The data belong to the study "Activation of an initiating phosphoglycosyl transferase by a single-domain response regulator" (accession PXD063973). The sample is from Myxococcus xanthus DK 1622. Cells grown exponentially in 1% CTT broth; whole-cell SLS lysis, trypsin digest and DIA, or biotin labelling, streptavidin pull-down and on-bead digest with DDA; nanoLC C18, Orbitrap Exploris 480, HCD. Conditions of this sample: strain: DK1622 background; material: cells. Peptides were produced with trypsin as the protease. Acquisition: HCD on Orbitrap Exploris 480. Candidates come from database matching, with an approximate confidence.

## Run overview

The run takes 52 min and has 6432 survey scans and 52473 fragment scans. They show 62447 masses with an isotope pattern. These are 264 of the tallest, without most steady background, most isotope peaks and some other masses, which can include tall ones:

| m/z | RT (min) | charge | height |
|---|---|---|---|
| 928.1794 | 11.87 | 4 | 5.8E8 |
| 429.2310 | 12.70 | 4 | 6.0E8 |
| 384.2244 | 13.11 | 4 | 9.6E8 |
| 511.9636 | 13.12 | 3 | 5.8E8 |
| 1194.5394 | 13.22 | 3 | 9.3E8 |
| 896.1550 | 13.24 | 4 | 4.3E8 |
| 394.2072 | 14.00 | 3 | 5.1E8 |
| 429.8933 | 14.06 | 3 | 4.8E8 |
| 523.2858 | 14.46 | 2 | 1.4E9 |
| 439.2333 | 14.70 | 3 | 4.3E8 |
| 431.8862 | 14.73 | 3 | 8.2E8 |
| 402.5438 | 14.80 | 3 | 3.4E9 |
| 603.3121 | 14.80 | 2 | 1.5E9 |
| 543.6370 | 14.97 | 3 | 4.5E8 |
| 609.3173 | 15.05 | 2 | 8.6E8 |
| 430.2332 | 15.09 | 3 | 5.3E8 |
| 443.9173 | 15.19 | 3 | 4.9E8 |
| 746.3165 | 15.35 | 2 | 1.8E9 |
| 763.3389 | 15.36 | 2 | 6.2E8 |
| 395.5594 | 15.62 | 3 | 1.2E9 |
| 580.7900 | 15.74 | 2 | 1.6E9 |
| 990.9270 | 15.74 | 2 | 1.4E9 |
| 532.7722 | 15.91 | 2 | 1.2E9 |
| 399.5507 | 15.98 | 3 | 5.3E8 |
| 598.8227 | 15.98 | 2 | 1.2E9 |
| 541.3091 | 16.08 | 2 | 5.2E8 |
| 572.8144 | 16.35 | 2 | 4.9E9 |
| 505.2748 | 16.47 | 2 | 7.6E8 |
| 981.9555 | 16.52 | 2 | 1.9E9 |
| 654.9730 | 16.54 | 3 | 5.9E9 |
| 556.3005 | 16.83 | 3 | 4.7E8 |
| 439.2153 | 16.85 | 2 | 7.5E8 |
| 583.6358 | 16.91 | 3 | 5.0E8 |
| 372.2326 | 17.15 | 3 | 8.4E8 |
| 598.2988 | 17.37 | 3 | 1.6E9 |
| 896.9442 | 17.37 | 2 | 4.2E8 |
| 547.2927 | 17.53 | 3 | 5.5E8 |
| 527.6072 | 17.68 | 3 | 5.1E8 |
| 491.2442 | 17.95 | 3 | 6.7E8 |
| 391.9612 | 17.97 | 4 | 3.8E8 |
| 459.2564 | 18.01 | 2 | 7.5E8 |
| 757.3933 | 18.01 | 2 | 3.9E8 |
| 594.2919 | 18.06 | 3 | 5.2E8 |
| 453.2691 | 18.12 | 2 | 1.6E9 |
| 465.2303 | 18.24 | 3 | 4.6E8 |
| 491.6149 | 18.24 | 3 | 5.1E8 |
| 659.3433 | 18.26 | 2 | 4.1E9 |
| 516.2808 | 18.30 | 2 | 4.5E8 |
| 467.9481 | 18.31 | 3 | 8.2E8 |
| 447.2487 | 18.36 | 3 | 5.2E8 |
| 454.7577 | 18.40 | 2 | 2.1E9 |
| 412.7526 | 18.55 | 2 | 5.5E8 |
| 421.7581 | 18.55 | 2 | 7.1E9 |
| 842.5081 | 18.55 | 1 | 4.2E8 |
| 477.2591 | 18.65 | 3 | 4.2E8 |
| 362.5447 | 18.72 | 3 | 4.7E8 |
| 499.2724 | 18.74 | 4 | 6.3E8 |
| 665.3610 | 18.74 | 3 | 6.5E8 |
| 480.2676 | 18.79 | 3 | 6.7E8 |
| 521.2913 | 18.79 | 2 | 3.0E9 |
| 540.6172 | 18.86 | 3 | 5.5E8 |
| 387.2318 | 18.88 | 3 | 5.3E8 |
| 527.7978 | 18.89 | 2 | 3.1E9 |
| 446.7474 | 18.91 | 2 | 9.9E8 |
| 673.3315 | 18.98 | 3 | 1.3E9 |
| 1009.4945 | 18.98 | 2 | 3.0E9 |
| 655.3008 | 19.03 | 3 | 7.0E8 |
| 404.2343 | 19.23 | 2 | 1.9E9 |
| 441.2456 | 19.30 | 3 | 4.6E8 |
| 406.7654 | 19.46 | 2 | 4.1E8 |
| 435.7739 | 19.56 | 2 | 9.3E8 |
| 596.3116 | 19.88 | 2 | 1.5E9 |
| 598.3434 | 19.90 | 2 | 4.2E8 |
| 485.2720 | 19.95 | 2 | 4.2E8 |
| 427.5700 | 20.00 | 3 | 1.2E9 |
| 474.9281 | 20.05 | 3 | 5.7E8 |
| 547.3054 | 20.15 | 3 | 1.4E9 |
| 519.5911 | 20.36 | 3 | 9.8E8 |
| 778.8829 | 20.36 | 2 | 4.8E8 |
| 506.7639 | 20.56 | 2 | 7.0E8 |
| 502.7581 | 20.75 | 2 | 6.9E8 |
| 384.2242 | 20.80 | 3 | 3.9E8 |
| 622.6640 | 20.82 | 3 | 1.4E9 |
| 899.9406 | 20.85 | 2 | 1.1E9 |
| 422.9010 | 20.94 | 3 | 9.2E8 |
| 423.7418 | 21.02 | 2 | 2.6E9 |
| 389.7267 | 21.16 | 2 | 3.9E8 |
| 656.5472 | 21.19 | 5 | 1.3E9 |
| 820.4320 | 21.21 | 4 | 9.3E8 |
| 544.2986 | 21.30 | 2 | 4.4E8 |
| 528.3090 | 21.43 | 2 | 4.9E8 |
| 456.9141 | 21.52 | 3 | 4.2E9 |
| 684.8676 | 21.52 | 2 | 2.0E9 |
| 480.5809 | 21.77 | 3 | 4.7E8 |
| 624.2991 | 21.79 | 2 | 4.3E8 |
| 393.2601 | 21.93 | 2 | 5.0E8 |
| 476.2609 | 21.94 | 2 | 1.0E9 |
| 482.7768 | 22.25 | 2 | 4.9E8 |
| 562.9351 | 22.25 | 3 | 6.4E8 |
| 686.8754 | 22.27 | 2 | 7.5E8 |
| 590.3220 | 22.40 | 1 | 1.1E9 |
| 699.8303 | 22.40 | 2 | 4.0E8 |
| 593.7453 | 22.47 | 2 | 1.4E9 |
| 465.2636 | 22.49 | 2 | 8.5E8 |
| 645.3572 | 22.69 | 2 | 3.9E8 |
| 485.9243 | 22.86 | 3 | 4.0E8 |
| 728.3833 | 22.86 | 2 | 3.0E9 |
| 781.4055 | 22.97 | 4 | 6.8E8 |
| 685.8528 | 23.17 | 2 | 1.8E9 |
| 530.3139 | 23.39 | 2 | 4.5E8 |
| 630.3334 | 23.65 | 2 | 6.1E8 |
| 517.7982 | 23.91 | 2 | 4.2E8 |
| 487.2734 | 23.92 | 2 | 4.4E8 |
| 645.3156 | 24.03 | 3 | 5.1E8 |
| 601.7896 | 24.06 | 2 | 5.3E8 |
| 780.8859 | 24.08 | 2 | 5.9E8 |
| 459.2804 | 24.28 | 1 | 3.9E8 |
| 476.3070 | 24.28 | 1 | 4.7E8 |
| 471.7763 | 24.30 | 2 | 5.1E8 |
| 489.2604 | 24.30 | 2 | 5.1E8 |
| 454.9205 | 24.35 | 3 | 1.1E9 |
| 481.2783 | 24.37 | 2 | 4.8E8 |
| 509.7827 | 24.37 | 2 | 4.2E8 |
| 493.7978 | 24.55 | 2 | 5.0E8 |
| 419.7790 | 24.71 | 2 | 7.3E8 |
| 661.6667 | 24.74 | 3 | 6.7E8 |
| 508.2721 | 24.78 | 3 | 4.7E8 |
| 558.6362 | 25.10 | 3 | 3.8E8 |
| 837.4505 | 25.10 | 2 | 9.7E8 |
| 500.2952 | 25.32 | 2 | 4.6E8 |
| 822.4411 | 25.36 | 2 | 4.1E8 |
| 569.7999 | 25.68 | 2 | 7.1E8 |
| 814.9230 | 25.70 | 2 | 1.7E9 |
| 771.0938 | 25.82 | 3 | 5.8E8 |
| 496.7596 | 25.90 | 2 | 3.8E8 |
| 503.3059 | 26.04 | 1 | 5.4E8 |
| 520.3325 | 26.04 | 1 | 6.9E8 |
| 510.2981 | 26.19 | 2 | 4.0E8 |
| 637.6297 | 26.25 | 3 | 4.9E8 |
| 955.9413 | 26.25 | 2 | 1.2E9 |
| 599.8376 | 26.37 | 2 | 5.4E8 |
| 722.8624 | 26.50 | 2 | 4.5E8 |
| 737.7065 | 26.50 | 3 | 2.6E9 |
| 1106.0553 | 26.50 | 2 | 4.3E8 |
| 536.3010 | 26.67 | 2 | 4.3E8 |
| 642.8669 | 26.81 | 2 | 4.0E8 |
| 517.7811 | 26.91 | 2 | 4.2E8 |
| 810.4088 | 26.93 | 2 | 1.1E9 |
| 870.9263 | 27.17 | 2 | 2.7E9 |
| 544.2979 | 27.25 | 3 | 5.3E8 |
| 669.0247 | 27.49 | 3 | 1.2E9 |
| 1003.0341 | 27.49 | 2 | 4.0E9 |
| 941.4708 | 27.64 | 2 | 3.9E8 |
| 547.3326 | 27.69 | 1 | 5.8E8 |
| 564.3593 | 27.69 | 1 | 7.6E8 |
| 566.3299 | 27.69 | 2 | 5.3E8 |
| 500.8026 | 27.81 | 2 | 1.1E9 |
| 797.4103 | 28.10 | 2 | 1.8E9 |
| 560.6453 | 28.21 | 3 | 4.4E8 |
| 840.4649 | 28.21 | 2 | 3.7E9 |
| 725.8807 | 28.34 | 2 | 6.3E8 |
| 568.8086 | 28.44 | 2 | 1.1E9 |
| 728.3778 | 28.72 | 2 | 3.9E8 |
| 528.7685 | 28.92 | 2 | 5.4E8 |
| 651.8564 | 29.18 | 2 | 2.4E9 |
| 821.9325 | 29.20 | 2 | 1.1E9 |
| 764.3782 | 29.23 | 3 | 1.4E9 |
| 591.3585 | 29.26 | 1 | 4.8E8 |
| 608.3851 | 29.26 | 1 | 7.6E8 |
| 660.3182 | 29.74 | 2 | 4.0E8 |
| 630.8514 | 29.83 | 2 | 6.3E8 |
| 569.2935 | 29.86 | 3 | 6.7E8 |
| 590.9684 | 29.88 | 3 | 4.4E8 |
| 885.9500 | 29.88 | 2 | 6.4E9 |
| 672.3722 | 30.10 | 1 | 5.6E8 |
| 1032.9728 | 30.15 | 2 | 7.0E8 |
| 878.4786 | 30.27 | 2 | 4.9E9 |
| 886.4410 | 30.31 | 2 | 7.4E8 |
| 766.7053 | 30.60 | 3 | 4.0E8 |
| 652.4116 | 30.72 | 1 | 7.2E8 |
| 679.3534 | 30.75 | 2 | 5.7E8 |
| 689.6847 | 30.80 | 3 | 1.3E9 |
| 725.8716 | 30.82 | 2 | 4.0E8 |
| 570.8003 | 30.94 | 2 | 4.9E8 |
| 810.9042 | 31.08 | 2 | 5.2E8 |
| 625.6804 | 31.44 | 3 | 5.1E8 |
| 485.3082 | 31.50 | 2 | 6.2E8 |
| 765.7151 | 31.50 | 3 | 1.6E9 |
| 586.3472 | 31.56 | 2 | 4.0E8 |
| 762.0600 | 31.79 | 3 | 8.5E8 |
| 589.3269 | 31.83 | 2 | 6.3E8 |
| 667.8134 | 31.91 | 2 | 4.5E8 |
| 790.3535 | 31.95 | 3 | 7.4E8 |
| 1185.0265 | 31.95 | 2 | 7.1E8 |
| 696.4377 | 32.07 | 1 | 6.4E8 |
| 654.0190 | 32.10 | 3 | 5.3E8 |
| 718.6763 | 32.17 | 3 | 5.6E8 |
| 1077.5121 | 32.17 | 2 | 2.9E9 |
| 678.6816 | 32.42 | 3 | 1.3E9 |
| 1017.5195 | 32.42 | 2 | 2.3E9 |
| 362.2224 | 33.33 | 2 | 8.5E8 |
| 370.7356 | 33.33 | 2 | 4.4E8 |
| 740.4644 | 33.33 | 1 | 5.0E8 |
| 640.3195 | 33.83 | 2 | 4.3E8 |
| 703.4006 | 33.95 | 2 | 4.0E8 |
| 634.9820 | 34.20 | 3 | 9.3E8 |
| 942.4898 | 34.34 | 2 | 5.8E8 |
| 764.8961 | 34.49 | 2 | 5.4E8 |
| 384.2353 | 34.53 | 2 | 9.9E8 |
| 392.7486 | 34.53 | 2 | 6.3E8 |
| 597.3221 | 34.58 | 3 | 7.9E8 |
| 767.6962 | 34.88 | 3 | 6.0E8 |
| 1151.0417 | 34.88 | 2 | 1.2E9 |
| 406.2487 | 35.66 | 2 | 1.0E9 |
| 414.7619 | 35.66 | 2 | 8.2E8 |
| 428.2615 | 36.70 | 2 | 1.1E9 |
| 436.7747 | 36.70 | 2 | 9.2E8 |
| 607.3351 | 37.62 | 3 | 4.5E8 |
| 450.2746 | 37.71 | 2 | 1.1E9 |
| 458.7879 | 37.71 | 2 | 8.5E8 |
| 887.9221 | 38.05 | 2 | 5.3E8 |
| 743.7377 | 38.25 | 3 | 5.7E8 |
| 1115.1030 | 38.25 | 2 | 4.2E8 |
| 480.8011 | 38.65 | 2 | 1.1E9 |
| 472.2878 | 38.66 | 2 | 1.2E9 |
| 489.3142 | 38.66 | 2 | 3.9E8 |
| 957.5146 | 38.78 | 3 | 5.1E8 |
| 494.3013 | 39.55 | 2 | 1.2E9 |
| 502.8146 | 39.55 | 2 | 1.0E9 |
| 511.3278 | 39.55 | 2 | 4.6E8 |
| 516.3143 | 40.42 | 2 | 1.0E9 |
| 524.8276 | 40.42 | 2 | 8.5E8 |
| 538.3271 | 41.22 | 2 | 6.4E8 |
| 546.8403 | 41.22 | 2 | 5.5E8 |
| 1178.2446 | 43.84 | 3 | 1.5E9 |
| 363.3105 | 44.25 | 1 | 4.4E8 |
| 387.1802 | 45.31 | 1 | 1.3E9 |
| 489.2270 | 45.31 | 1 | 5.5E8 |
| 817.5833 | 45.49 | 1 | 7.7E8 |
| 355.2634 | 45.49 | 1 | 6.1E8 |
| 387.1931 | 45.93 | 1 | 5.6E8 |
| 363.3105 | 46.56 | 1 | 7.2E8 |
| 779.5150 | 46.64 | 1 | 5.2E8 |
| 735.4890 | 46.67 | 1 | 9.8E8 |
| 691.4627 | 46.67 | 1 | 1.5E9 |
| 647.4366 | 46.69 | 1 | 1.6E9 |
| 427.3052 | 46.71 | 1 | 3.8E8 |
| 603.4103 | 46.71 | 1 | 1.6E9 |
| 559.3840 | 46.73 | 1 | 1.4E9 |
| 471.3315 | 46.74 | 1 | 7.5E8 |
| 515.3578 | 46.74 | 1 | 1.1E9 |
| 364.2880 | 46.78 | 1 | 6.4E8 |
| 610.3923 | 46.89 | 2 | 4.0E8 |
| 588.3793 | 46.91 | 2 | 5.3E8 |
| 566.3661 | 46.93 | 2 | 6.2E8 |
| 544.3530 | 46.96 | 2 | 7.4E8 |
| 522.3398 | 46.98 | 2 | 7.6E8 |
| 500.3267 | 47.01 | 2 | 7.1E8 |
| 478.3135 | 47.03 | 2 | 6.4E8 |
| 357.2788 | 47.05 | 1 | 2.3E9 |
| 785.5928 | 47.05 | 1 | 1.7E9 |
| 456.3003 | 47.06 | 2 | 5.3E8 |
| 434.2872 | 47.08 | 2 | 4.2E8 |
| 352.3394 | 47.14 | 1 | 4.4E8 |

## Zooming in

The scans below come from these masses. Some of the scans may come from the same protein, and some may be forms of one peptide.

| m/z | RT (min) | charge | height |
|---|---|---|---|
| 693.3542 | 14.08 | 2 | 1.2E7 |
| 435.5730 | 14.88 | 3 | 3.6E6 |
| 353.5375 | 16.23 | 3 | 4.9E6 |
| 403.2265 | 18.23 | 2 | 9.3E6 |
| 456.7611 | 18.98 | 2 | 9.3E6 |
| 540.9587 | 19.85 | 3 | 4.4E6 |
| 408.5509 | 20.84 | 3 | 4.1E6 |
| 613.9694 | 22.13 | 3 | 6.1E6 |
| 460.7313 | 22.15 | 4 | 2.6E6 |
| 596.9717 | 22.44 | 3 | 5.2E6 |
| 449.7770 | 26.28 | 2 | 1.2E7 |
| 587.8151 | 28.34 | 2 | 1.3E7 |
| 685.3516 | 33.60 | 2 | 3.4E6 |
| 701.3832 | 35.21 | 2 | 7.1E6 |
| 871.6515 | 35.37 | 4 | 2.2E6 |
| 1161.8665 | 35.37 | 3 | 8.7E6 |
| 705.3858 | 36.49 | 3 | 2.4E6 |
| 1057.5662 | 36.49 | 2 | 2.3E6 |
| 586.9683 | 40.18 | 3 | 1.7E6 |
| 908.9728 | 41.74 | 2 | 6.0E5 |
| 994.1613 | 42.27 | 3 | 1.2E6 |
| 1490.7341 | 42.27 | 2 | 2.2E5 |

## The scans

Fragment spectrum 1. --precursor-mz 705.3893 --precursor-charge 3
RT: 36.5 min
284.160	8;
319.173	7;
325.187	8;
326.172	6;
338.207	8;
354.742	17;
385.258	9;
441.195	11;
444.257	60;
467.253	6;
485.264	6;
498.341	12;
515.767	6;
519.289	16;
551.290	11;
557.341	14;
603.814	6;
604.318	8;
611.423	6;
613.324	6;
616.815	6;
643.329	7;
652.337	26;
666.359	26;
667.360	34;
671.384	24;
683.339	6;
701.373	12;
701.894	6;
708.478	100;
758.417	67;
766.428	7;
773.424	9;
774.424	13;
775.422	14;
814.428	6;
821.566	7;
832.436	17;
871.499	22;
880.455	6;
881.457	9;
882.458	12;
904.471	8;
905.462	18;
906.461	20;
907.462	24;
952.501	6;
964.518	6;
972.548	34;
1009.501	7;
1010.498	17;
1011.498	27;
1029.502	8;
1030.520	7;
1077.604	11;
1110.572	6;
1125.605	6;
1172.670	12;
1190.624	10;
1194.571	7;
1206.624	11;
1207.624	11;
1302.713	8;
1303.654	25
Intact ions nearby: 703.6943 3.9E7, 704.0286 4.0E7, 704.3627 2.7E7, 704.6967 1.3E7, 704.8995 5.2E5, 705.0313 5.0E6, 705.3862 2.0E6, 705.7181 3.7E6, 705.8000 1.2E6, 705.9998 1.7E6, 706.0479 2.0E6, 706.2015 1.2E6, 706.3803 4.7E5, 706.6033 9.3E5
Possible peptides: {"ELLEESLQSLTLSNLPATR": "high"}
Protein: 3-dehydroquinate dehydratase (MXAN_1400, Q1DCG6)
Ion assignments: 758.417 [y7+], 444.257 [y4+], 972.548 [y9+], 1011.498 [b9-H2O+], 671.384 [y6+], 871.499 [y8+], 557.341 [y5+], 1172.670 [y11+], 338.207 [b3-H2O+], 325.187 [internal NLP], 1029.502 [b9+], 485.264 [b4+], 467.253 [b4-H2O+], 814.428 [b7+]

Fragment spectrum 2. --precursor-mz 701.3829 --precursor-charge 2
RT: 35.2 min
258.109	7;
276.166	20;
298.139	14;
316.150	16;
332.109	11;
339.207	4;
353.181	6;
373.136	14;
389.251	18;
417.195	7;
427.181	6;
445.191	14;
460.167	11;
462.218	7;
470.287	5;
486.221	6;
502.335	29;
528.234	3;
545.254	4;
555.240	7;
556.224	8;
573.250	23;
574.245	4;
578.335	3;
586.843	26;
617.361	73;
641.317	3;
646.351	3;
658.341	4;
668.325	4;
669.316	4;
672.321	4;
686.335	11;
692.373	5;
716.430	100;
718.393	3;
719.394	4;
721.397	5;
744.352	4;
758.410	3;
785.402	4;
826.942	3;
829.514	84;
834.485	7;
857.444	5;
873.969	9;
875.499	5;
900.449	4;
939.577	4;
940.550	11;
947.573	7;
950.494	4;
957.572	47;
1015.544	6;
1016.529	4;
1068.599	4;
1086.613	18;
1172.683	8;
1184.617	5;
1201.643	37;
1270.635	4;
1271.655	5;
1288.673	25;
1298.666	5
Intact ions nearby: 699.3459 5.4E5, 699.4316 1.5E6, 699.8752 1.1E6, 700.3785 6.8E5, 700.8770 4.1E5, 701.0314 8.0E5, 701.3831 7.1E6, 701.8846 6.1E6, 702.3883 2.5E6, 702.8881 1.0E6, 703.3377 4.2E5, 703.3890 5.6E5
Possible peptides: {"LSDEQLVDLLTR": "very high"}
Protein: 3-dehydroquinate dehydratase (MXAN_1400, Q1DCG6)
Ion assignments: 716.430 [y6+], 829.514 [y7+], 617.361 [y5+], 957.572 [y8+], 1201.643 [y10+], 502.335 [y4+], 1288.673 [y11+], 573.250 [b5+], 276.166 [y2+], 1086.613 [y9+], 389.251 [y3+], 316.150 [b3+], 373.136 [internal DEQ], 298.139 [b3-H2O+], 445.191 [b4+], 332.109 [internal SDE], 686.335 [b6+], 460.167 [internal SDEQ], 940.550 [y8-NH3+], 556.224 [b5-NH3+], 258.109 [internal EQ], 417.195 [a4+], 555.240 [b5-H2O+], 427.181 [b4-H2O+], 486.221 [internal DEQL], 470.287 [y8-H2O++], 1271.655 [y11-NH3+], 692.373 [prec-H2O++], 1184.617 [y10-NH3+], 785.402 [b7+], 545.254 [a5+], 1068.599 [y9-H2O+], 658.341 [a6+], 668.325 [b6-H2O+]
Probable second peptide in the scan: TEPQLLQLFGTR [z=2] - 721.397 [y6+], 834.485 [y7+], 947.573 [y8+], 1172.683 [y10+]

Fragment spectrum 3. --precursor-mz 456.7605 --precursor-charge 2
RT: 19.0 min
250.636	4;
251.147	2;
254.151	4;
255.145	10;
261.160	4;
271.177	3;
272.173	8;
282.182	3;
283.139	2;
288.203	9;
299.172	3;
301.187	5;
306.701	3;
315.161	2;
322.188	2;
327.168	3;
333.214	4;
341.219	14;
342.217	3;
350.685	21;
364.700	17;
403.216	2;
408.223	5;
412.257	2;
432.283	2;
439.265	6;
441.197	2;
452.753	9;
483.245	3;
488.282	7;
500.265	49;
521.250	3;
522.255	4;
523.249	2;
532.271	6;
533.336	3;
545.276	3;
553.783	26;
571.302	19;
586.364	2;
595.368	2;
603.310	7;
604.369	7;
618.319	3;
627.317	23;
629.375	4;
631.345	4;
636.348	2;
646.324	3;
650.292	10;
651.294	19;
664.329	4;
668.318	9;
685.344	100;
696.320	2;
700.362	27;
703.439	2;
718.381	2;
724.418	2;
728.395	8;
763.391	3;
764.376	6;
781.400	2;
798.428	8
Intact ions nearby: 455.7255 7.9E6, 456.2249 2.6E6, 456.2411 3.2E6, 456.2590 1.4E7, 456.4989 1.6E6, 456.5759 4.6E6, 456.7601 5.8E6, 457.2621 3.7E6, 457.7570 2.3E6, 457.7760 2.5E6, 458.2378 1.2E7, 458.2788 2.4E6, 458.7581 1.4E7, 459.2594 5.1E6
Possible peptides: {"LINAPMPR via the M+1 peak": "high"}
Protein: Tetratricopeptide repeat protein (MXAN_4870, Q1D2U5)
Ion assignments: 685.344 [y6+], 500.265 [y4+], 571.302 [y5+], 341.219 [b3+], 255.145 [y2-NH3+], 668.318 [y6-NH3+], 798.428 [y7+], 272.173 [y2+], 250.636 [y4++], 299.172 [internal INA], 781.400 [y7-NH3+], 403.216 [y3+], 412.257 [b4+], 283.139 [internal NAP]

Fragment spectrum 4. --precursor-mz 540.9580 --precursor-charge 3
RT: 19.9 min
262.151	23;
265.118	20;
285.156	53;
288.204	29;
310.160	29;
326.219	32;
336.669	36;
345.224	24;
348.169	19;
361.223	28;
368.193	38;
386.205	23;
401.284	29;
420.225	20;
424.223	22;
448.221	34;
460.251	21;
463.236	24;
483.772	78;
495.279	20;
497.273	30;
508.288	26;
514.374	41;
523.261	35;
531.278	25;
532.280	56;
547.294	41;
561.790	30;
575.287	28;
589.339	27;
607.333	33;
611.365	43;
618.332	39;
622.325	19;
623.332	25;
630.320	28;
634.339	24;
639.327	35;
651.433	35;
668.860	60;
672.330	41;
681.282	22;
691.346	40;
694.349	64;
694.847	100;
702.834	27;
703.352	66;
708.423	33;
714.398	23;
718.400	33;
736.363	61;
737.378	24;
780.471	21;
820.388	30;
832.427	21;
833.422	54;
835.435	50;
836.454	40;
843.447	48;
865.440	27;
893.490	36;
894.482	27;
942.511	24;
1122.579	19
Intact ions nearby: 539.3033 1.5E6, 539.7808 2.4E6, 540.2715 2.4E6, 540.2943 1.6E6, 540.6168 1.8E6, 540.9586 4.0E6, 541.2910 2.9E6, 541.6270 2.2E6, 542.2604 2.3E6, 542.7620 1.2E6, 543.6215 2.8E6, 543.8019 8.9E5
Possible peptides: {"ANVTIEKIQEQYGK": "low", "ANVTIEKLQEQYGK": "low"}
The sequence fits with Ile and with Leu.
Protein: Thioredoxin domain-containing protein (HNV28_28560, A0A7Y4IMZ1)
Ion assignments, assuming the first: 668.860 [y11++], 285.156 [b3+], 618.332 [y10++], 368.193 [b4-H2O+], 718.400 [y12++], 561.790 [y9++], 497.273 [y8++], 865.440 [y7+], 386.205 [b4+], 424.223 [y7-H2O++], 1122.579 [y9+]

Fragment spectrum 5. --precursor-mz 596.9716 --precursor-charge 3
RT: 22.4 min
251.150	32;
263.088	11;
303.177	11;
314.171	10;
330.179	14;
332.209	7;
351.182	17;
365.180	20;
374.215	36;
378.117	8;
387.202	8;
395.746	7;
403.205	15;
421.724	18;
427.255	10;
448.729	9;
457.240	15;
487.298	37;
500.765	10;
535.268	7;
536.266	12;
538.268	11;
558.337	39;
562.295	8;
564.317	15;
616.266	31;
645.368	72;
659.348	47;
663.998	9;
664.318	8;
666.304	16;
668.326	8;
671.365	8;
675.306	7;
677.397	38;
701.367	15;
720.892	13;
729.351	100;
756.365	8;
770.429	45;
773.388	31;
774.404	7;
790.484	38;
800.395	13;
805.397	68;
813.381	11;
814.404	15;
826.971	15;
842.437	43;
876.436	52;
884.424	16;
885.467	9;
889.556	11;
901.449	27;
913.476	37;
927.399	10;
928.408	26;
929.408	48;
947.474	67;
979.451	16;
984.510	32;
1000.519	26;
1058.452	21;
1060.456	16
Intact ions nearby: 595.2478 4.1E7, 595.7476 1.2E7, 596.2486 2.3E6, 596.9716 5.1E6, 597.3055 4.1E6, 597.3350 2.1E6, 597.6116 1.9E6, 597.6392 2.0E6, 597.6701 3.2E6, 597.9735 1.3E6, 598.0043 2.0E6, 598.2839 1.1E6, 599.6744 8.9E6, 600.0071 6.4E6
Possible peptides: {"SREENLLAAC(cam)SALAQR": "very high"}
Protein: Serine/threonine protein phosphatase (MXAN_1412, Q1DCF4)
Ion assignments: 729.351 [b6+], 645.368 [y6+], 805.397 [y7+], 947.474 [y9+], 876.436 [y8+], 842.437 [b7+], 558.337 [y5+], 487.298 [y4+], 913.476 [b8+], 374.215 [y3+], 984.510 [b9+], 773.388 [y14++], 616.266 [b5+], 365.180 [b6++], 421.724 [b7++], 457.240 [b8++], 403.205 [y7++], 303.177 [y2+], 448.729 [b8-NH3++]
Probable second peptide in the scan: HIVVDLIVQNPSKDGR [z=3] - 251.150 [b2+], 562.295 [y5+], 564.317 [b5+], 659.348 [y6+], 677.397 [b6+], 790.484 [b7+], 889.556 [b8+], 901.449 [y8+], 1000.519 [y9+]

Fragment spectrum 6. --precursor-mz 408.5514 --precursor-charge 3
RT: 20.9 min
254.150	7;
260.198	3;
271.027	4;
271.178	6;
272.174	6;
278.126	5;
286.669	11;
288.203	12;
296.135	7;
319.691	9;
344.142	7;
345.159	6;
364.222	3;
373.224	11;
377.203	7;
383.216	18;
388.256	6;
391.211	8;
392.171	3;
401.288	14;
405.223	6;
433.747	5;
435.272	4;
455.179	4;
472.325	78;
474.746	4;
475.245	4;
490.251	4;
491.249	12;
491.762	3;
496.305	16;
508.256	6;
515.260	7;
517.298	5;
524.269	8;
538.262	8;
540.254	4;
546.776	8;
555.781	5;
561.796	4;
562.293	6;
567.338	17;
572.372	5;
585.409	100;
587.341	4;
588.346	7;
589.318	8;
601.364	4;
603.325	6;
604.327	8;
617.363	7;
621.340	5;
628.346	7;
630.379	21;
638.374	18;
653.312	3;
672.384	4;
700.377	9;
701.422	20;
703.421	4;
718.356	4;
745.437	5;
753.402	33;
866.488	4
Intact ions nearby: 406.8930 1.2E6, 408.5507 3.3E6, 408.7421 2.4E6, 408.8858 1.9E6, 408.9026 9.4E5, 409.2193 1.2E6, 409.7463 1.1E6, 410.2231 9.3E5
Possible peptides: {"LEDLDAALHAR": "very high"}
Protein: 3-dehydroquinate dehydratase (MXAN_1400, Q1DCG6)
Ion assignments: 753.402 [y7+], 638.374 [y6+], 383.216 [y3+], 567.338 [y5+], 496.305 [y4+], 319.691 [y6++], 546.776 [y10-H2O++], 377.203 [y7++], 555.781 [y10++], 433.747 [y8++], 866.488 [y8+]

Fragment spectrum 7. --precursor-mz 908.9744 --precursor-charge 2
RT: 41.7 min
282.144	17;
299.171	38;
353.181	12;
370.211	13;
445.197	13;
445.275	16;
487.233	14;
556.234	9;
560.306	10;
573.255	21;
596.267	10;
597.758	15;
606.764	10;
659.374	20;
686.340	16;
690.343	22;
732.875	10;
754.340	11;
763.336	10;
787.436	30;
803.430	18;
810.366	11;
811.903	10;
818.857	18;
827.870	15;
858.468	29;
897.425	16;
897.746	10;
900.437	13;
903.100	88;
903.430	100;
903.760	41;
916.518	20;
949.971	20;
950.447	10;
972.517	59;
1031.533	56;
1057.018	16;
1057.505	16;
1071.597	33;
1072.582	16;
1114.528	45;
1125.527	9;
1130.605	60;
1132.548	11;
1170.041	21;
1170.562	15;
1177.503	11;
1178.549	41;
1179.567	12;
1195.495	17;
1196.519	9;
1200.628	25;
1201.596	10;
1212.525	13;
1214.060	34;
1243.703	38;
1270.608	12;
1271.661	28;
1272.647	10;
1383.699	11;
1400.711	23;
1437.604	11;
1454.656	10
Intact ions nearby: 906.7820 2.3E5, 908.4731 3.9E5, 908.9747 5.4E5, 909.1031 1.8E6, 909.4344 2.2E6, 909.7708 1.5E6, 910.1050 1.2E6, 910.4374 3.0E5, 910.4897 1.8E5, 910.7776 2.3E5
Possible peptides: {"LSDEQLVDLLTRLDEG via the M+1 peak": "high"}
Protein: 3-dehydroquinate dehydratase (MXAN_1400, Q1DCG6)
Ion assignments: 1130.605 [y10+], 1031.533 [y9+], 1243.703 [y11+], 690.343 [y6+], 573.255 [b5+], 916.518 [y8+], 803.430 [y7+], 686.340 [b6+], 445.197 [b4+], 900.437 [b8+], 556.234 [b5-NH3+]

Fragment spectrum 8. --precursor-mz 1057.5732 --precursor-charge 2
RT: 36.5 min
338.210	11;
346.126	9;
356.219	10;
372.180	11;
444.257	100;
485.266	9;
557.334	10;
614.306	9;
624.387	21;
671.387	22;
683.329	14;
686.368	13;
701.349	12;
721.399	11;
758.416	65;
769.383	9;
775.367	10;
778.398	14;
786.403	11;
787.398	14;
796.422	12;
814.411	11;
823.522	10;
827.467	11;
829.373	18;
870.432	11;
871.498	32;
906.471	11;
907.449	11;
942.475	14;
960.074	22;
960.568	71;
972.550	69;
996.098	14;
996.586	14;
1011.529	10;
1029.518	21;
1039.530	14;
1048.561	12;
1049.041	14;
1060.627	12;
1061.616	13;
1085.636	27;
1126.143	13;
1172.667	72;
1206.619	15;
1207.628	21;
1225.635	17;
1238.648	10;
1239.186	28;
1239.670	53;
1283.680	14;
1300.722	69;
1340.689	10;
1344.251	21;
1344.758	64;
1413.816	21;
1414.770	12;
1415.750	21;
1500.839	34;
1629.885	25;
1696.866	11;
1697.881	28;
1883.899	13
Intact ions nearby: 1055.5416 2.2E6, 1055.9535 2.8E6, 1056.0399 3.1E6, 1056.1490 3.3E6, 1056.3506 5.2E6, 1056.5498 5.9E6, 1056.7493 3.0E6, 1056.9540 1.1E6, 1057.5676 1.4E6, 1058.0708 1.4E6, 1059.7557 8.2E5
The same neutral mass as scan 1, in a different charge state and at about the same time. The peaks in common include scan 1's b9+, y4+, y5+, y6+, y7+, y8+, y9+ and y11+.
Possible peptides: {"ELLEESLQSLTLSNLPATR": "very high"}
Protein: 3-dehydroquinate dehydratase (MXAN_1400, Q1DCG6)
Ion assignments: 444.257 [y4+], 1172.667 [y11+], 1300.722 [y12+], 972.550 [y9+], 758.416 [y7+], 1500.839 [y14+], 871.498 [y8+], 1085.636 [y10+], 1629.885 [y15+], 671.387 [y6+], 1029.518 [b9+], 1413.816 [y13+], 1225.635 [b11-H2O+], 1283.680 [y12-NH3+], 683.329 [b6-H2O+], 942.475 [b8+], 796.422 [b7-H2O+], 1048.561 [prec-H2O++], 338.210 [b3-H2O+], 372.180 [internal LEE], 814.411 [b7+], 356.219 [b3+], 557.334 [y5+], 614.306 [b5+], 485.266 [b4+], 346.126 [internal EES]

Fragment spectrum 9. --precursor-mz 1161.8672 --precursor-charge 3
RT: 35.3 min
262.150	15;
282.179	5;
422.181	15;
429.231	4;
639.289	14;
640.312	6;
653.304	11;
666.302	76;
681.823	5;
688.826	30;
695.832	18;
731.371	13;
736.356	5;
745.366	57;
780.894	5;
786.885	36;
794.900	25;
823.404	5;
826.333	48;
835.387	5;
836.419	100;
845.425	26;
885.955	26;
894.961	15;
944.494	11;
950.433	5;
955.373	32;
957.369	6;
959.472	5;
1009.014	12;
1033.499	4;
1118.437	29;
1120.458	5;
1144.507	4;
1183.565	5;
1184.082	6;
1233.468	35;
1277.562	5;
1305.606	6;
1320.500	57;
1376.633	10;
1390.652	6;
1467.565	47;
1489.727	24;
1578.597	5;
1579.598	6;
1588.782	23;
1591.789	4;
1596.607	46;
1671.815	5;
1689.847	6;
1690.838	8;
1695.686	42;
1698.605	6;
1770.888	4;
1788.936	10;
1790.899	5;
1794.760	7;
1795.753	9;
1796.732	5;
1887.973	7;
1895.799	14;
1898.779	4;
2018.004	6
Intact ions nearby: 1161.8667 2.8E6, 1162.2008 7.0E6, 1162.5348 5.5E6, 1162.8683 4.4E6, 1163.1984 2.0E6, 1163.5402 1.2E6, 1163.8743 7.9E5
Possible peptides: {"VPIENSPTHGSADALVTVVEFSDYEC(cam)PFC(cam)SR": "very high"}
Protein: Thioredoxin domain-containing protein (HNV28_28560, A0A7Y4IMZ1)
Ion assignments: 836.419 [b17-H2O++], 666.302 [y5+], 1320.500 [y10+], 745.366 [b15++], 826.333 [y6+], 1467.565 [y11+], 1596.607 [y12+], 1695.686 [y13+], 1233.468 [y9+], 955.373 [y7+], 688.826 [b14++], 1118.437 [y8+], 885.955 [b18-H2O++], 845.425 [b17++], 794.900 [b16++], 1489.727 [b15+], 1588.782 [b16+], 262.150 [y2+], 894.961 [b18++], 422.181 [y3+], 1895.799 [y15+], 1009.014 [b20++], 653.304 [b13++], 944.494 [b19++], 1376.633 [b14+], 1795.753 [y14+ isotope], 1690.838 [b17+ isotope], 1794.760 [y14+], 1887.973 [b19+], 1579.598 [y12-H2O+ isotope], 1689.847 [b17+], 1305.606 [b13+], 1671.815 [b17-H2O+], 1183.565 [b23++], 1578.597 [y12-H2O+], 736.356 [b15-H2O++], 429.231 [internal TVVE], 1770.888 [b18-H2O+]

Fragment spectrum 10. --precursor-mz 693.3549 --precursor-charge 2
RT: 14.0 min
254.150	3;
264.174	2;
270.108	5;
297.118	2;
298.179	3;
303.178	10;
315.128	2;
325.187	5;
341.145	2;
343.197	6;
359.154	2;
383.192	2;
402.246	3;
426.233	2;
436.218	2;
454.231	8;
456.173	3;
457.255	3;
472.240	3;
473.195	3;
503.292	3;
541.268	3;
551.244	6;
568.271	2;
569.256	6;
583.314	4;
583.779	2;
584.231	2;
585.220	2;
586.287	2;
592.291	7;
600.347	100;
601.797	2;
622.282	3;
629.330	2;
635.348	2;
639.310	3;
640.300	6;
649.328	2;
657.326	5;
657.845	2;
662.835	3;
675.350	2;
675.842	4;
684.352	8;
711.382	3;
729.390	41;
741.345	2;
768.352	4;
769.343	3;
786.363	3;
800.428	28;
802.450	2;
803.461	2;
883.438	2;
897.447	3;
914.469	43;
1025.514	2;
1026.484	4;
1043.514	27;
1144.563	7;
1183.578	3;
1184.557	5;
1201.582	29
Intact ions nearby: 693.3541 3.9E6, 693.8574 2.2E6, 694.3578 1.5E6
Possible peptides: {"ALGTENAEPTVQR": "very high"}
Protein: Serine/threonine protein phosphatase (MXAN_1412, Q1DCF4)
Ion assignments: 600.347 [y5+], 914.469 [y8+], 729.390 [y6+], 1201.582 [y11+], 800.428 [y7+], 1043.514 [y9+], 303.178 [y2+], 684.352 [prec-H2O++], 454.231 [b5-H2O+], 592.291 [y11-H2O++], 1144.563 [y10+], 569.256 [b6-NH3+], 640.300 [b7-NH3+], 343.197 [b4+], 1184.557 [y11-NH3+], 325.187 [b4-H2O+], 657.326 [b7+], 583.314 [y5-NH3+], 768.352 [b8-H2O+], 1026.484 [y9-NH3+], 402.246 [y3+], 472.240 [b5+], 711.382 [y6-H2O+], 897.447 [y8-NH3+], 786.363 [b8+], 769.343 [b8-NH3+], 639.310 [b7-H2O+], 1183.578 [y11-H2O+], 503.292 [y4+], 649.328 [y12-NH3++], 426.233 [internal PTVQ], 586.287 [b6+], 315.128 [internal ENA], 297.118 [internal ENA-H2O], 568.271 [b6-H2O+], 629.330 [a7+]

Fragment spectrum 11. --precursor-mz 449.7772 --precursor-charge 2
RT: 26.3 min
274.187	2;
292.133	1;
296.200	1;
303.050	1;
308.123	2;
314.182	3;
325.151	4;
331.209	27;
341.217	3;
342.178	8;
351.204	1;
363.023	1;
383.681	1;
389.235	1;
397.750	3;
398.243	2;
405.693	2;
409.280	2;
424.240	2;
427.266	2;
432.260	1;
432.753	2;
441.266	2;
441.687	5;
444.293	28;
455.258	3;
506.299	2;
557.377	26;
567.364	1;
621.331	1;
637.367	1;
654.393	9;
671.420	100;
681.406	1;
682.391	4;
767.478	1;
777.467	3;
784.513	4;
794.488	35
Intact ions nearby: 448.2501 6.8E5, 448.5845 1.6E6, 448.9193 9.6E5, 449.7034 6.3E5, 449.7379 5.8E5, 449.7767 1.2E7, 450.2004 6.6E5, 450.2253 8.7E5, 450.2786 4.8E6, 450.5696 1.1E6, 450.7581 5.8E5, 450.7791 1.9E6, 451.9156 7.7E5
Possible peptides: {"NLNLLGVR": "very high"}
Protein: 3-dehydroquinate dehydratase (MXAN_1400, Q1DCG6)
Ion assignments: 671.420 [y6+], 444.293 [y4+], 331.209 [y3+], 557.377 [y5+], 654.393 [y6-NH3+], 342.178 [b3+], 325.151 [b3-NH3+], 341.217 [internal LNL], 314.182 [a3+], 455.258 [b4+], 427.266 [y4-NH3+], 441.266 [prec-NH3++], 274.187 [y2+], 398.243 [internal NLLG], 767.478 [y7-NH3+]

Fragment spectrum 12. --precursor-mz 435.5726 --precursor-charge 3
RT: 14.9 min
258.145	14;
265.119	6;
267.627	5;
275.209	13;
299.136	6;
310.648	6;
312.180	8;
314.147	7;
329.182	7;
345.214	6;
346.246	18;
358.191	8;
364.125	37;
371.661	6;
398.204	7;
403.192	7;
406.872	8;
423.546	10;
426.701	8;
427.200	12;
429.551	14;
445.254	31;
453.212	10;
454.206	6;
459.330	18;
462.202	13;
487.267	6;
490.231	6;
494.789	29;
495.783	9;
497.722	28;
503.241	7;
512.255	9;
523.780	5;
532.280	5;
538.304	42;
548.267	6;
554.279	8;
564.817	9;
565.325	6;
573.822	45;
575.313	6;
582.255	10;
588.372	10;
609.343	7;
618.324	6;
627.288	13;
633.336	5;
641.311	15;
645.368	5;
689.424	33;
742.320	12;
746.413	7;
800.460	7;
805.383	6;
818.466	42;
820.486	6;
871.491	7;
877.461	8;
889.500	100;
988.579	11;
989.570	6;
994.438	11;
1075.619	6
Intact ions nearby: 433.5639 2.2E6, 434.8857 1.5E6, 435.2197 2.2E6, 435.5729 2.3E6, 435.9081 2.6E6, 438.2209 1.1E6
Possible peptides: {"SAASVAETEIAKK": "very high"}
Protein: Uncharacterized protein (MXAN_4055, Q1D540)
Ion assignments: 889.500 [y8+], 573.822 [y11++], 538.304 [y10++], 818.466 [y7+], 689.424 [y6+], 445.254 [y8++], 494.789 [y9++], 459.330 [y4+], 346.246 [y3+], 258.145 [internal ASV], 275.209 [y2+], 988.579 [y9+], 588.372 [y5+], 564.817 [y11-H2O++], 329.182 [internal AASV], 398.204 [b5-H2O+], 609.343 [y12++], 800.460 [y7-H2O+], 871.491 [y8-H2O+], 299.136 [b4-H2O+], 345.214 [y6++]

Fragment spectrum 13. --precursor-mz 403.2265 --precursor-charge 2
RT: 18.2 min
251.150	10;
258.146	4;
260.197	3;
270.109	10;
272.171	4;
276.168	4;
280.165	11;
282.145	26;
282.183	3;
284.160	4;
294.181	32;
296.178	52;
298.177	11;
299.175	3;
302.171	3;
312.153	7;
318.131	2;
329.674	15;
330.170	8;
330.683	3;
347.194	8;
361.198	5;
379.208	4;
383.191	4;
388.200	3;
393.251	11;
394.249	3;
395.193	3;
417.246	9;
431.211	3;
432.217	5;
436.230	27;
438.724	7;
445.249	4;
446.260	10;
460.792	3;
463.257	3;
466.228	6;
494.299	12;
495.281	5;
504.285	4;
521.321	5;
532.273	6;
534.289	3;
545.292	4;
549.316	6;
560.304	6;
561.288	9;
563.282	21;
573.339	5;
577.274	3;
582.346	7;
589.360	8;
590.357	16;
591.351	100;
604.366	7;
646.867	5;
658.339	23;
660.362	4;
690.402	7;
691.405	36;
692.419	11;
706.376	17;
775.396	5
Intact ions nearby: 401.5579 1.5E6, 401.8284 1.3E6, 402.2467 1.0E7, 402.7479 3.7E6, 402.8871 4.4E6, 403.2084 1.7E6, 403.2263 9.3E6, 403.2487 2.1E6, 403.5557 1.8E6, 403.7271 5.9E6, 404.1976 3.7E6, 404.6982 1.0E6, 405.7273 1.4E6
Possible peptides: {"VDPTVFK": "very high"}
Protein: Thioredoxin domain-containing protein (HNV28_28560, A0A7Y4IMZ1)
Ion assignments: 591.351 [y5+], 296.178 [y5++], 294.181 [y2+], 706.376 [y6+], 494.299 [y4+], 298.177 [internal PTV], 280.165 [internal PTV-H2O], 393.251 [y3+], 312.153 [b3+], 573.339 [y5-H2O+], 284.160 [a3+], 395.193 [b4-H2O+]

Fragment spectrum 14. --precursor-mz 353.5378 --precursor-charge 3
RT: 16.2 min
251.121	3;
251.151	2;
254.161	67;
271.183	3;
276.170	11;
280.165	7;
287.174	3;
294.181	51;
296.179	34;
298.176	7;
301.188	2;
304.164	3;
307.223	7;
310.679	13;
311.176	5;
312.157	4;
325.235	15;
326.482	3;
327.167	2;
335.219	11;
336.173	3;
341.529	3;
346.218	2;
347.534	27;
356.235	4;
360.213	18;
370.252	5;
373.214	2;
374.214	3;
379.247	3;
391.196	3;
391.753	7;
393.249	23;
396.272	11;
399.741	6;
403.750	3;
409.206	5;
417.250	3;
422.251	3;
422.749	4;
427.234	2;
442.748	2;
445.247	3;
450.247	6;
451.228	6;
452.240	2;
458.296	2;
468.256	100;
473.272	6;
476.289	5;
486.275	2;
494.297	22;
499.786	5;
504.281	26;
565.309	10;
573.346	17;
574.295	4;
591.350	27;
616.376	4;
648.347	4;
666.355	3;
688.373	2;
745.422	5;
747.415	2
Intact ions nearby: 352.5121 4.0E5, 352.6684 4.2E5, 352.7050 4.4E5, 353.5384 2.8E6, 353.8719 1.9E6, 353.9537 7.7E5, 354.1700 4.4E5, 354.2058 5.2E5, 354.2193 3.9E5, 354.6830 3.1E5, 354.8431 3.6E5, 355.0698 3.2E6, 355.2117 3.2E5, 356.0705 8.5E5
Against scan 13, the neutral mass is about 253.15 Da heavier. The peaks in common include scan 13's y2+, y3+, y4+, y5+ and y5++. Shifted by that mass: that scan's b3+ to 565.309 (b5+ here).
Possible peptides: {"RPVDPTVFK": "very high"}
Protein: Thioredoxin domain-containing protein (HNV28_28560, A0A7Y4IMZ1)
Ion assignments: 468.256 [b4+], 254.161 [b2+], 294.181 [y2+], 296.179 [y5++], 347.534 [prec-H2O+++], 591.350 [y5+], 393.249 [y3+], 494.297 [y4+], 325.235 [a3+], 276.170 [y2-H2O+], 335.219 [b3-H2O+], 565.309 [b5+], 298.176 [internal PTV], 280.165 [internal PTV-H2O], 450.247 [b4-H2O+], 451.228 [b4-NH3+], 409.206 [internal PVDP], 476.289 [y4-H2O+], 648.347 [b6-H2O+], 312.157 [internal PVD], 287.174 [y5-H2O++], 445.247 [internal PTVF], 666.355 [b6+], 374.214 [b7-H2O++], 747.415 [b7-H2O+], 442.748 [y8-H2O++]

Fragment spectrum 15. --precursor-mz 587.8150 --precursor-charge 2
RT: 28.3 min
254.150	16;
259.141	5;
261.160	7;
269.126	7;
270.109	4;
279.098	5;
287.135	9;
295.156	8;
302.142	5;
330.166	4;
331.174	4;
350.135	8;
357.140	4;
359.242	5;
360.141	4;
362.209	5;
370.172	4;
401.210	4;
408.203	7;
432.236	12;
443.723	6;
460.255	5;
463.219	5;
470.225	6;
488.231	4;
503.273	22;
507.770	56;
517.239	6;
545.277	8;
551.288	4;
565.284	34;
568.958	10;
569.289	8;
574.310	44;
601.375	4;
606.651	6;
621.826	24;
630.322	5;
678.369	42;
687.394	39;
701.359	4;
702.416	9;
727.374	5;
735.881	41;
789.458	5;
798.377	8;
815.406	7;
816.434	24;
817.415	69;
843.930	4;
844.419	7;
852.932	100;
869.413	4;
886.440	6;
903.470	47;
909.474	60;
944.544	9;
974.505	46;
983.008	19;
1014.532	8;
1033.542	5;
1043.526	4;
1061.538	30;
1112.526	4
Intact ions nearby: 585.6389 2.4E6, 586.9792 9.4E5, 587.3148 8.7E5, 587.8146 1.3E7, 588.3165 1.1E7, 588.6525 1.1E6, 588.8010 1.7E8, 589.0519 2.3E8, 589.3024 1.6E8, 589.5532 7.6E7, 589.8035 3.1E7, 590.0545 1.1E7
Possible peptides: {"LSASELAAWAR": "very high"}
Protein: 3-dehydroquinate dehydratase (MXAN_1400, Q1DCG6)
Ion assignments: 903.470 [y8+], 974.505 [y9+], 574.310 [y5+], 687.394 [y6+], 1061.538 [y10+], 816.434 [y7+], 503.273 [y4+], 254.150 [b3-H2O+], 432.236 [y3+], 443.723 [y8-NH3++], 470.225 [b5-H2O+], 886.440 [y8-NH3+], 330.166 [internal SEL], 488.231 [b5+], 1043.526 [y10-H2O+]

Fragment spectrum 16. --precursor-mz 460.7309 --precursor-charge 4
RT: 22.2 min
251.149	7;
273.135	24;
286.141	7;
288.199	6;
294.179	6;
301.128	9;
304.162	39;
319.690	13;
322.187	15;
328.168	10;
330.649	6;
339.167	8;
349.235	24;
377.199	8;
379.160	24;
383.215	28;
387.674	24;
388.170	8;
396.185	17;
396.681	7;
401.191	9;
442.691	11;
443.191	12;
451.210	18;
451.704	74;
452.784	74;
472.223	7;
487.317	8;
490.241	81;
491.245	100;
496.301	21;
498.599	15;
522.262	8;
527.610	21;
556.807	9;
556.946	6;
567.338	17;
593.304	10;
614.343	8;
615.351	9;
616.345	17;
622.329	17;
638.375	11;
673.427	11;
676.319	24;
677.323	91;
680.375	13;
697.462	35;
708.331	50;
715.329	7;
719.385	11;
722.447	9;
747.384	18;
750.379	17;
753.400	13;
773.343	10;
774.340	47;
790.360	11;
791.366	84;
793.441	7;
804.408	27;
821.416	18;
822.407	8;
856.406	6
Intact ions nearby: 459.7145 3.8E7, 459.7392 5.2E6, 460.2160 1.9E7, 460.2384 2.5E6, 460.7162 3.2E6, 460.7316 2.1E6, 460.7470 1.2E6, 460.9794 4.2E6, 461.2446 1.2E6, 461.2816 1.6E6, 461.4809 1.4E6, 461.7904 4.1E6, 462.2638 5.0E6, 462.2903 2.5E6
Compared with scan 6, the neutral mass is about 616.26 Da heavier. The peaks in common include that scan's y3+, y4+, y5+, y6+, y6++, y7+ and y7++.
Possible peptides: {"DGSSGGRLEDLDAALHAR": "high"}
Protein: 3-dehydroquinate dehydratase (MXAN_1400, Q1DCG6)
Ion assignments: 383.215 [y3+], 527.610 [y15+++], 496.301 [y4+], 747.384 [y14++], 567.338 [y5+], 498.599 [y14+++], 753.400 [y7+], 319.690 [y6++], 638.375 [y6+], 377.199 [y7++]

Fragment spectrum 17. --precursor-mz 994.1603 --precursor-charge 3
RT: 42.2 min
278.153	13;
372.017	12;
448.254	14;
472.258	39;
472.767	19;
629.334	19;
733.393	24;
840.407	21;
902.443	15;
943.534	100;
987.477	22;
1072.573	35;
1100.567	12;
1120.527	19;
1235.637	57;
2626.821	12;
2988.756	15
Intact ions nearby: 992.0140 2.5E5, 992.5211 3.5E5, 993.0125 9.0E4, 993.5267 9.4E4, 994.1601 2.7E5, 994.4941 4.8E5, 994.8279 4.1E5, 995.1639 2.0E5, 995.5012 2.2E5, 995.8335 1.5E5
Possible peptides: {"LQTEPGDVFLLC(cam)SDGLYEPLGVEGLMK": "high"}
Protein: Serine/threonine protein phosphatase (MXAN_1412, Q1DCF4)
Ion assignments: 943.534 [y9+], 1235.637 [y11+], 1072.573 [y10+], 733.393 [y7+], 987.477 [b9+], 840.407 [b8+], 629.334 [internal PGDVFL], 448.254 [y4+], 278.153 [y2+], 1100.567 [b10+]

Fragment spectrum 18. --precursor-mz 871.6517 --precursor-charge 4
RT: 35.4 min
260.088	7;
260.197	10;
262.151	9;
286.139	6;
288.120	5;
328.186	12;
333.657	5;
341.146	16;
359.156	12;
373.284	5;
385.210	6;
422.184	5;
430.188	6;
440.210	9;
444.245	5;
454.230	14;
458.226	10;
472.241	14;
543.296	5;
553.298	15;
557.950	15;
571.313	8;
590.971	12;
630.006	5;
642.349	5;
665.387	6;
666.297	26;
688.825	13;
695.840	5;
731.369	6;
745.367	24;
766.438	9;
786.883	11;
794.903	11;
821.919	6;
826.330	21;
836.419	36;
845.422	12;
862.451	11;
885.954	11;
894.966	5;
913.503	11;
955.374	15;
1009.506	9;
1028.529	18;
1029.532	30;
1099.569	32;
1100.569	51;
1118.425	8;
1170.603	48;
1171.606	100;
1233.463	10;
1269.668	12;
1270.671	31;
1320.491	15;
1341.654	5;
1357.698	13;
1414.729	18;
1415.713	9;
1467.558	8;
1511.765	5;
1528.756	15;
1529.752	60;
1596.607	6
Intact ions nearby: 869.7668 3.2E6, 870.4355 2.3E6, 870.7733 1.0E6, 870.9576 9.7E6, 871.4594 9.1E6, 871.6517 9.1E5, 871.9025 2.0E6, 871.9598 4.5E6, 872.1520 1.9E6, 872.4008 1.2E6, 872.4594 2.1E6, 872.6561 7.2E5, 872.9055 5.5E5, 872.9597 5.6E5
Same neutral mass as scan 9, at another charge and at about the same time. The peaks in common include that scan's y5+, y6+, y7+, y8+, y9+, y10+, y11+ and y12+.
Possible peptides: {"VPIENSPTHGSADALVTVVEFSDYEC(cam)PFC(cam)SR": "very high"}
Protein: Thioredoxin domain-containing protein (HNV28_28560, A0A7Y4IMZ1)
Ion assignments: 836.419 [b17-H2O++], 666.297 [y5+], 745.367 [b15++], 826.330 [y6+], 553.298 [b5+], 955.374 [y7+], 1320.491 [y10+], 454.230 [internal PIEN], 688.825 [b14++], 845.422 [b17++], 885.954 [b18-H2O++], 794.903 [b16++], 1233.463 [y9+], 262.151 [y2+], 1467.558 [y11+], 1118.425 [y8+], 1596.607 [y12+], 286.139 [internal SPT], 422.184 [y3+], 333.657 [y5++], 894.966 [b18++]
Probable second peptide in the scan: VIDGSVAADFTYEIIK [z=2] - 260.197 [y2+], 328.186 [b3+], 385.210 [b4+], 472.241 [b5+], 642.349 [b7+], 665.387 [y5+], 766.438 [y6+], 913.503 [y7+], 1028.529 [y8+], 1099.569 [y9+], 1170.603 [y10+], 1269.668 [y11+], 1528.756 [y14+]

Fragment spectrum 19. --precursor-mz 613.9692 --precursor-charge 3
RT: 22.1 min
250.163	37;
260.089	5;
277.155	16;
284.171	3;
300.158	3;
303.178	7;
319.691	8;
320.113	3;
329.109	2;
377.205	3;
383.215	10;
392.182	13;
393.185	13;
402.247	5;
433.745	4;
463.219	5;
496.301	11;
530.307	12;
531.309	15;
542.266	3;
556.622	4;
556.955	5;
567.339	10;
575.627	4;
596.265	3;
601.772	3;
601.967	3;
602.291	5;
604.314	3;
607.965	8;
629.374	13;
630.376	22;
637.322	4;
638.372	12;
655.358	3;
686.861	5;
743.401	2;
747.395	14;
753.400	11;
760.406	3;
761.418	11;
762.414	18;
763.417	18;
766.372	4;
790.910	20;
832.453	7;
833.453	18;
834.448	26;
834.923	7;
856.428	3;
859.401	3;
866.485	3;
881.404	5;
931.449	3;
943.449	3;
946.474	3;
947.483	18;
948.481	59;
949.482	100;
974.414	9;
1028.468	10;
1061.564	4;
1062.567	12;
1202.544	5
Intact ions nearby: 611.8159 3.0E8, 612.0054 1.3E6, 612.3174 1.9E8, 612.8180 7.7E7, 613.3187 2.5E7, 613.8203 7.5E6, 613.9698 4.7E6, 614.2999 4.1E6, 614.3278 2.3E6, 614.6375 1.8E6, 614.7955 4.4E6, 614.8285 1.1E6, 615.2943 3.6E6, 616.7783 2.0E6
The same neutral mass as scan 16, at another charge and at about the same time. Shared peaks include that scan's y3+, y4+, y5+, y6+, y6++, y7+, y7++ and y14++.
Possible peptides: {"DGSSGGRLEDLDAALHAR": "very high"}
Protein: 3-dehydroquinate dehydratase (MXAN_1400, Q1DCG6)
Ion assignments: 790.910 [y15++], 747.395 [y14++], 638.372 [y6+], 496.301 [y4+], 753.400 [y7+], 383.215 [y3+], 567.339 [y5+], 974.414 [b10+], 607.965 [prec-H2O+++], 319.691 [y6++], 260.089 [b3+], 556.955 [y16+++ isotope], 1202.544 [b12+], 556.622 [y16+++], 575.627 [y17+++], 433.745 [y8++], 601.772 [b12++], 284.171 [y5++], 300.158 [internal LDA], 377.205 [y7++], 866.485 [y8+], 859.401 [b9+], 329.109 [b4-H2O+]

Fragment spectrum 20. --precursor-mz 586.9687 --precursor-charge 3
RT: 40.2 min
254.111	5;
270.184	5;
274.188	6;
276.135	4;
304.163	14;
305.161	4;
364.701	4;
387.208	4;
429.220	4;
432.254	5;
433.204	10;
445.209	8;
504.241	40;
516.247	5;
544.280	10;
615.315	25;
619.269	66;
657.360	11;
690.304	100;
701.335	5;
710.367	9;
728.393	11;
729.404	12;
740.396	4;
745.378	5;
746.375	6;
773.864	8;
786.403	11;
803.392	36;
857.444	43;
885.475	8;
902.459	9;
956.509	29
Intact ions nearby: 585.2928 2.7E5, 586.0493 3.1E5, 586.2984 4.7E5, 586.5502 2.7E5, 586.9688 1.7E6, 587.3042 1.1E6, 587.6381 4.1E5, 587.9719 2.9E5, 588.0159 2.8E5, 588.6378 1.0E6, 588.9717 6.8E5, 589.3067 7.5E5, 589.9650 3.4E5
Possible peptides: {"APAFEVIEVLADAEER": "very high"}
Protein: Uncharacterized protein (MXAN_4055, Q1D540)
Ion assignments: 690.304 [y6+], 619.269 [y5+], 857.444 [b8+], 504.241 [y4+], 803.392 [y7+], 956.509 [b9+], 615.315 [b6+], 304.163 [y2+], 728.393 [b7+], 657.360 [internal PAFEVI], 544.280 [internal PAFEV], 433.204 [y3+], 902.459 [y8+], 445.209 [internal PAFE], 516.247 [b5+]

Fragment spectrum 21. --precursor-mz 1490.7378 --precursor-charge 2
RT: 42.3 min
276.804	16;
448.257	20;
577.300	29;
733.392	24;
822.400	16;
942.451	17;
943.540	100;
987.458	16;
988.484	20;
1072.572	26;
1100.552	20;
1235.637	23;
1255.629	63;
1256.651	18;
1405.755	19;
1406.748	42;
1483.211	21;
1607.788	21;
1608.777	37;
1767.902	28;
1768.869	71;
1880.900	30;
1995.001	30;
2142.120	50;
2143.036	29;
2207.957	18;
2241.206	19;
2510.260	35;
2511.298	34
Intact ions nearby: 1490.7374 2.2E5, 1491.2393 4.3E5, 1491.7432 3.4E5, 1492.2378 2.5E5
The same neutral mass as scan 17, at another charge and at about the same time. The peaks in common include that scan's b10+, y4+, y7+, y9+, y10+ and y11+.
Possible peptides: {"LQTEPGDVFLLC(cam)SDGLYEPLGVEGLMK": "high"}
Protein: Serine/threonine protein phosphatase (MXAN_1412, Q1DCF4)
Ion assignments: 943.540 [y9+], 1880.900 [y17+], 577.300 [y5+], 1072.572 [y10+], 733.392 [y7+], 1235.637 [y11+], 1607.788 [y15+], 448.257 [y4+], 988.484 [y18-H2O++], 1100.552 [b10+], 1405.755 [y13+], 822.400 [b8-H2O+]

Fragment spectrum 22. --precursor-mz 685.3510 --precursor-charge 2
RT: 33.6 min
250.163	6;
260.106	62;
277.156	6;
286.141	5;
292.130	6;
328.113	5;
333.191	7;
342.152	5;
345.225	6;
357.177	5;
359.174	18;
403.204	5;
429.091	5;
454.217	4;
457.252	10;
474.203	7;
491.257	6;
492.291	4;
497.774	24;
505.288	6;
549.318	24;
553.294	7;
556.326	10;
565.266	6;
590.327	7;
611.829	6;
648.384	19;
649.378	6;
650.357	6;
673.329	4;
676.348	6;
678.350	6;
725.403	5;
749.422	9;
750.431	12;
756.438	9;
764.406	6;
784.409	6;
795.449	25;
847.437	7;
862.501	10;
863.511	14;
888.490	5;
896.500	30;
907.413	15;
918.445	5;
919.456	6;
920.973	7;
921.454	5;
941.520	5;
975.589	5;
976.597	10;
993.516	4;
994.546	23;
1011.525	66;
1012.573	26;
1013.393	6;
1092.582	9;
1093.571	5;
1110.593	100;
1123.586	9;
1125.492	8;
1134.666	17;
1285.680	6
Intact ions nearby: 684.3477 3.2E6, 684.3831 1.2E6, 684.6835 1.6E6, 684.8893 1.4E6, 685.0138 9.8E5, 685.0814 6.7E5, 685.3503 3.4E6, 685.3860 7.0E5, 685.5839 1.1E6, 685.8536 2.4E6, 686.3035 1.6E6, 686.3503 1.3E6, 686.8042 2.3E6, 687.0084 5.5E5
Possible peptides: {"C(cam)VVDTFVGFGLR": "very high"}
Protein: Serine/threonine protein phosphatase (MXAN_1412, Q1DCF4)
Ion assignments: 1110.593 [y10+], 1011.525 [y9+], 260.106 [b2+], 896.500 [y8+], 795.449 [y7+], 549.318 [y5+], 648.384 [y6+], 359.174 [b3+], 1092.582 [y10-H2O+], 474.203 [b4+], 676.348 [prec-H2O++], 345.225 [y3+], 1093.571 [y10-NH3+], 492.291 [y4+], 993.516 [y9-H2O+]
Probable second peptide in the scan: ADVAAHITGTVWK [z=2] - 286.141 [b3+], 333.191 [y2+], 357.177 [b4+], 590.327 [y5+], 941.520 [y8+]

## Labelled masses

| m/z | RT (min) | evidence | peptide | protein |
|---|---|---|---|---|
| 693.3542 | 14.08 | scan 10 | ALGTENAEPTVQR | Serine/threonine protein phosphatase (Q1DCF4) |
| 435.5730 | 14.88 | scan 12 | SAASVAETEIAKK | Uncharacterized protein (Q1D540) |
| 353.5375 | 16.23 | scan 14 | RPVDPTVFK | Thioredoxin domain-containing protein (A0A7Y4IMZ1) |
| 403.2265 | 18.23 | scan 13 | VDPTVFK | Thioredoxin domain-containing protein (A0A7Y4IMZ1) |
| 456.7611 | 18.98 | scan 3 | LINAPMPR via the M+1 peak | Tetratricopeptide repeat protein (Q1D2U5) |
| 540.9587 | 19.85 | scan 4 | ANVTIEKIQEQYGK (I or L uncertain) | Thioredoxin domain-containing protein (A0A7Y4IMZ1) |
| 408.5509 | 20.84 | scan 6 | LEDLDAALHAR | 3-dehydroquinate dehydratase (Q1DCG6) |
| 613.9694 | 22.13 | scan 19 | DGSSGGRLEDLDAALHAR | 3-dehydroquinate dehydratase (Q1DCG6) |
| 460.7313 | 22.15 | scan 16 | DGSSGGRLEDLDAALHAR | 3-dehydroquinate dehydratase (Q1DCG6) |
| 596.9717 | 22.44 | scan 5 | SREENLLAAC(cam)SALAQR | Serine/threonine protein phosphatase (Q1DCF4) |
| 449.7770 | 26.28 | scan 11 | NLNLLGVR | 3-dehydroquinate dehydratase (Q1DCG6) |
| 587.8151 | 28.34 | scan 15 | LSASELAAWAR | 3-dehydroquinate dehydratase (Q1DCG6) |
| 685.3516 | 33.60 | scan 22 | C(cam)VVDTFVGFGLR | Serine/threonine protein phosphatase (Q1DCF4) |
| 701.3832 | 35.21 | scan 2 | LSDEQLVDLLTR | 3-dehydroquinate dehydratase (Q1DCG6) |
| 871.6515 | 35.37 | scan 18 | VPIENSPTHGSADALVTVVEFSDYEC(cam)PFC(cam)SR | Thioredoxin domain-containing protein (A0A7Y4IMZ1) |
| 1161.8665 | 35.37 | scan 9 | VPIENSPTHGSADALVTVVEFSDYEC(cam)PFC(cam)SR | Thioredoxin domain-containing protein (A0A7Y4IMZ1) |
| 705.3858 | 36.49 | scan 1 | ELLEESLQSLTLSNLPATR | 3-dehydroquinate dehydratase (Q1DCG6) |
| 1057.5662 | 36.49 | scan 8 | ELLEESLQSLTLSNLPATR | 3-dehydroquinate dehydratase (Q1DCG6) |
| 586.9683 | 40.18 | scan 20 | APAFEVIEVLADAEER | Uncharacterized protein (Q1D540) |
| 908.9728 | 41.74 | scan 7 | LSDEQLVDLLTRLDEG via the M+1 peak | 3-dehydroquinate dehydratase (Q1DCG6) |
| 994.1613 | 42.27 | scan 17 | LQTEPGDVFLLC(cam)SDGLYEPLGVEGLMK | Serine/threonine protein phosphatase (Q1DCF4) |
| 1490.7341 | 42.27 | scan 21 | LQTEPGDVFLLC(cam)SDGLYEPLGVEGLMK | Serine/threonine protein phosphatase (Q1DCF4) |

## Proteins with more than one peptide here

- Scans 1, 2, 6, 7, 8, 11, 15, 16 and 19: 7 peptides of 3-dehydroquinate dehydratase (MXAN_1400, Q1DCG6). These scans cover residues 10-35, 245-255 and 273-307 of its 307 residues.
- Scans 4, 9, 13, 14 and 18: 4 peptides of Thioredoxin domain-containing protein (HNV28_28560, A0A7Y4IMZ1). These scans cover residues 49-102 of its 656 residues.
- Scans 5, 10, 17, 21 and 22: 4 peptides of Serine/threonine protein phosphatase (MXAN_1412, Q1DCF4). These scans cover residues 48-59, 77-92 and 171-210 of its 247 residues.
- Scans 12 and 20: 2 peptides of Uncharacterized protein (MXAN_4055, Q1D540). These scans cover residues 8-20 and 111-126 of its 218 residues.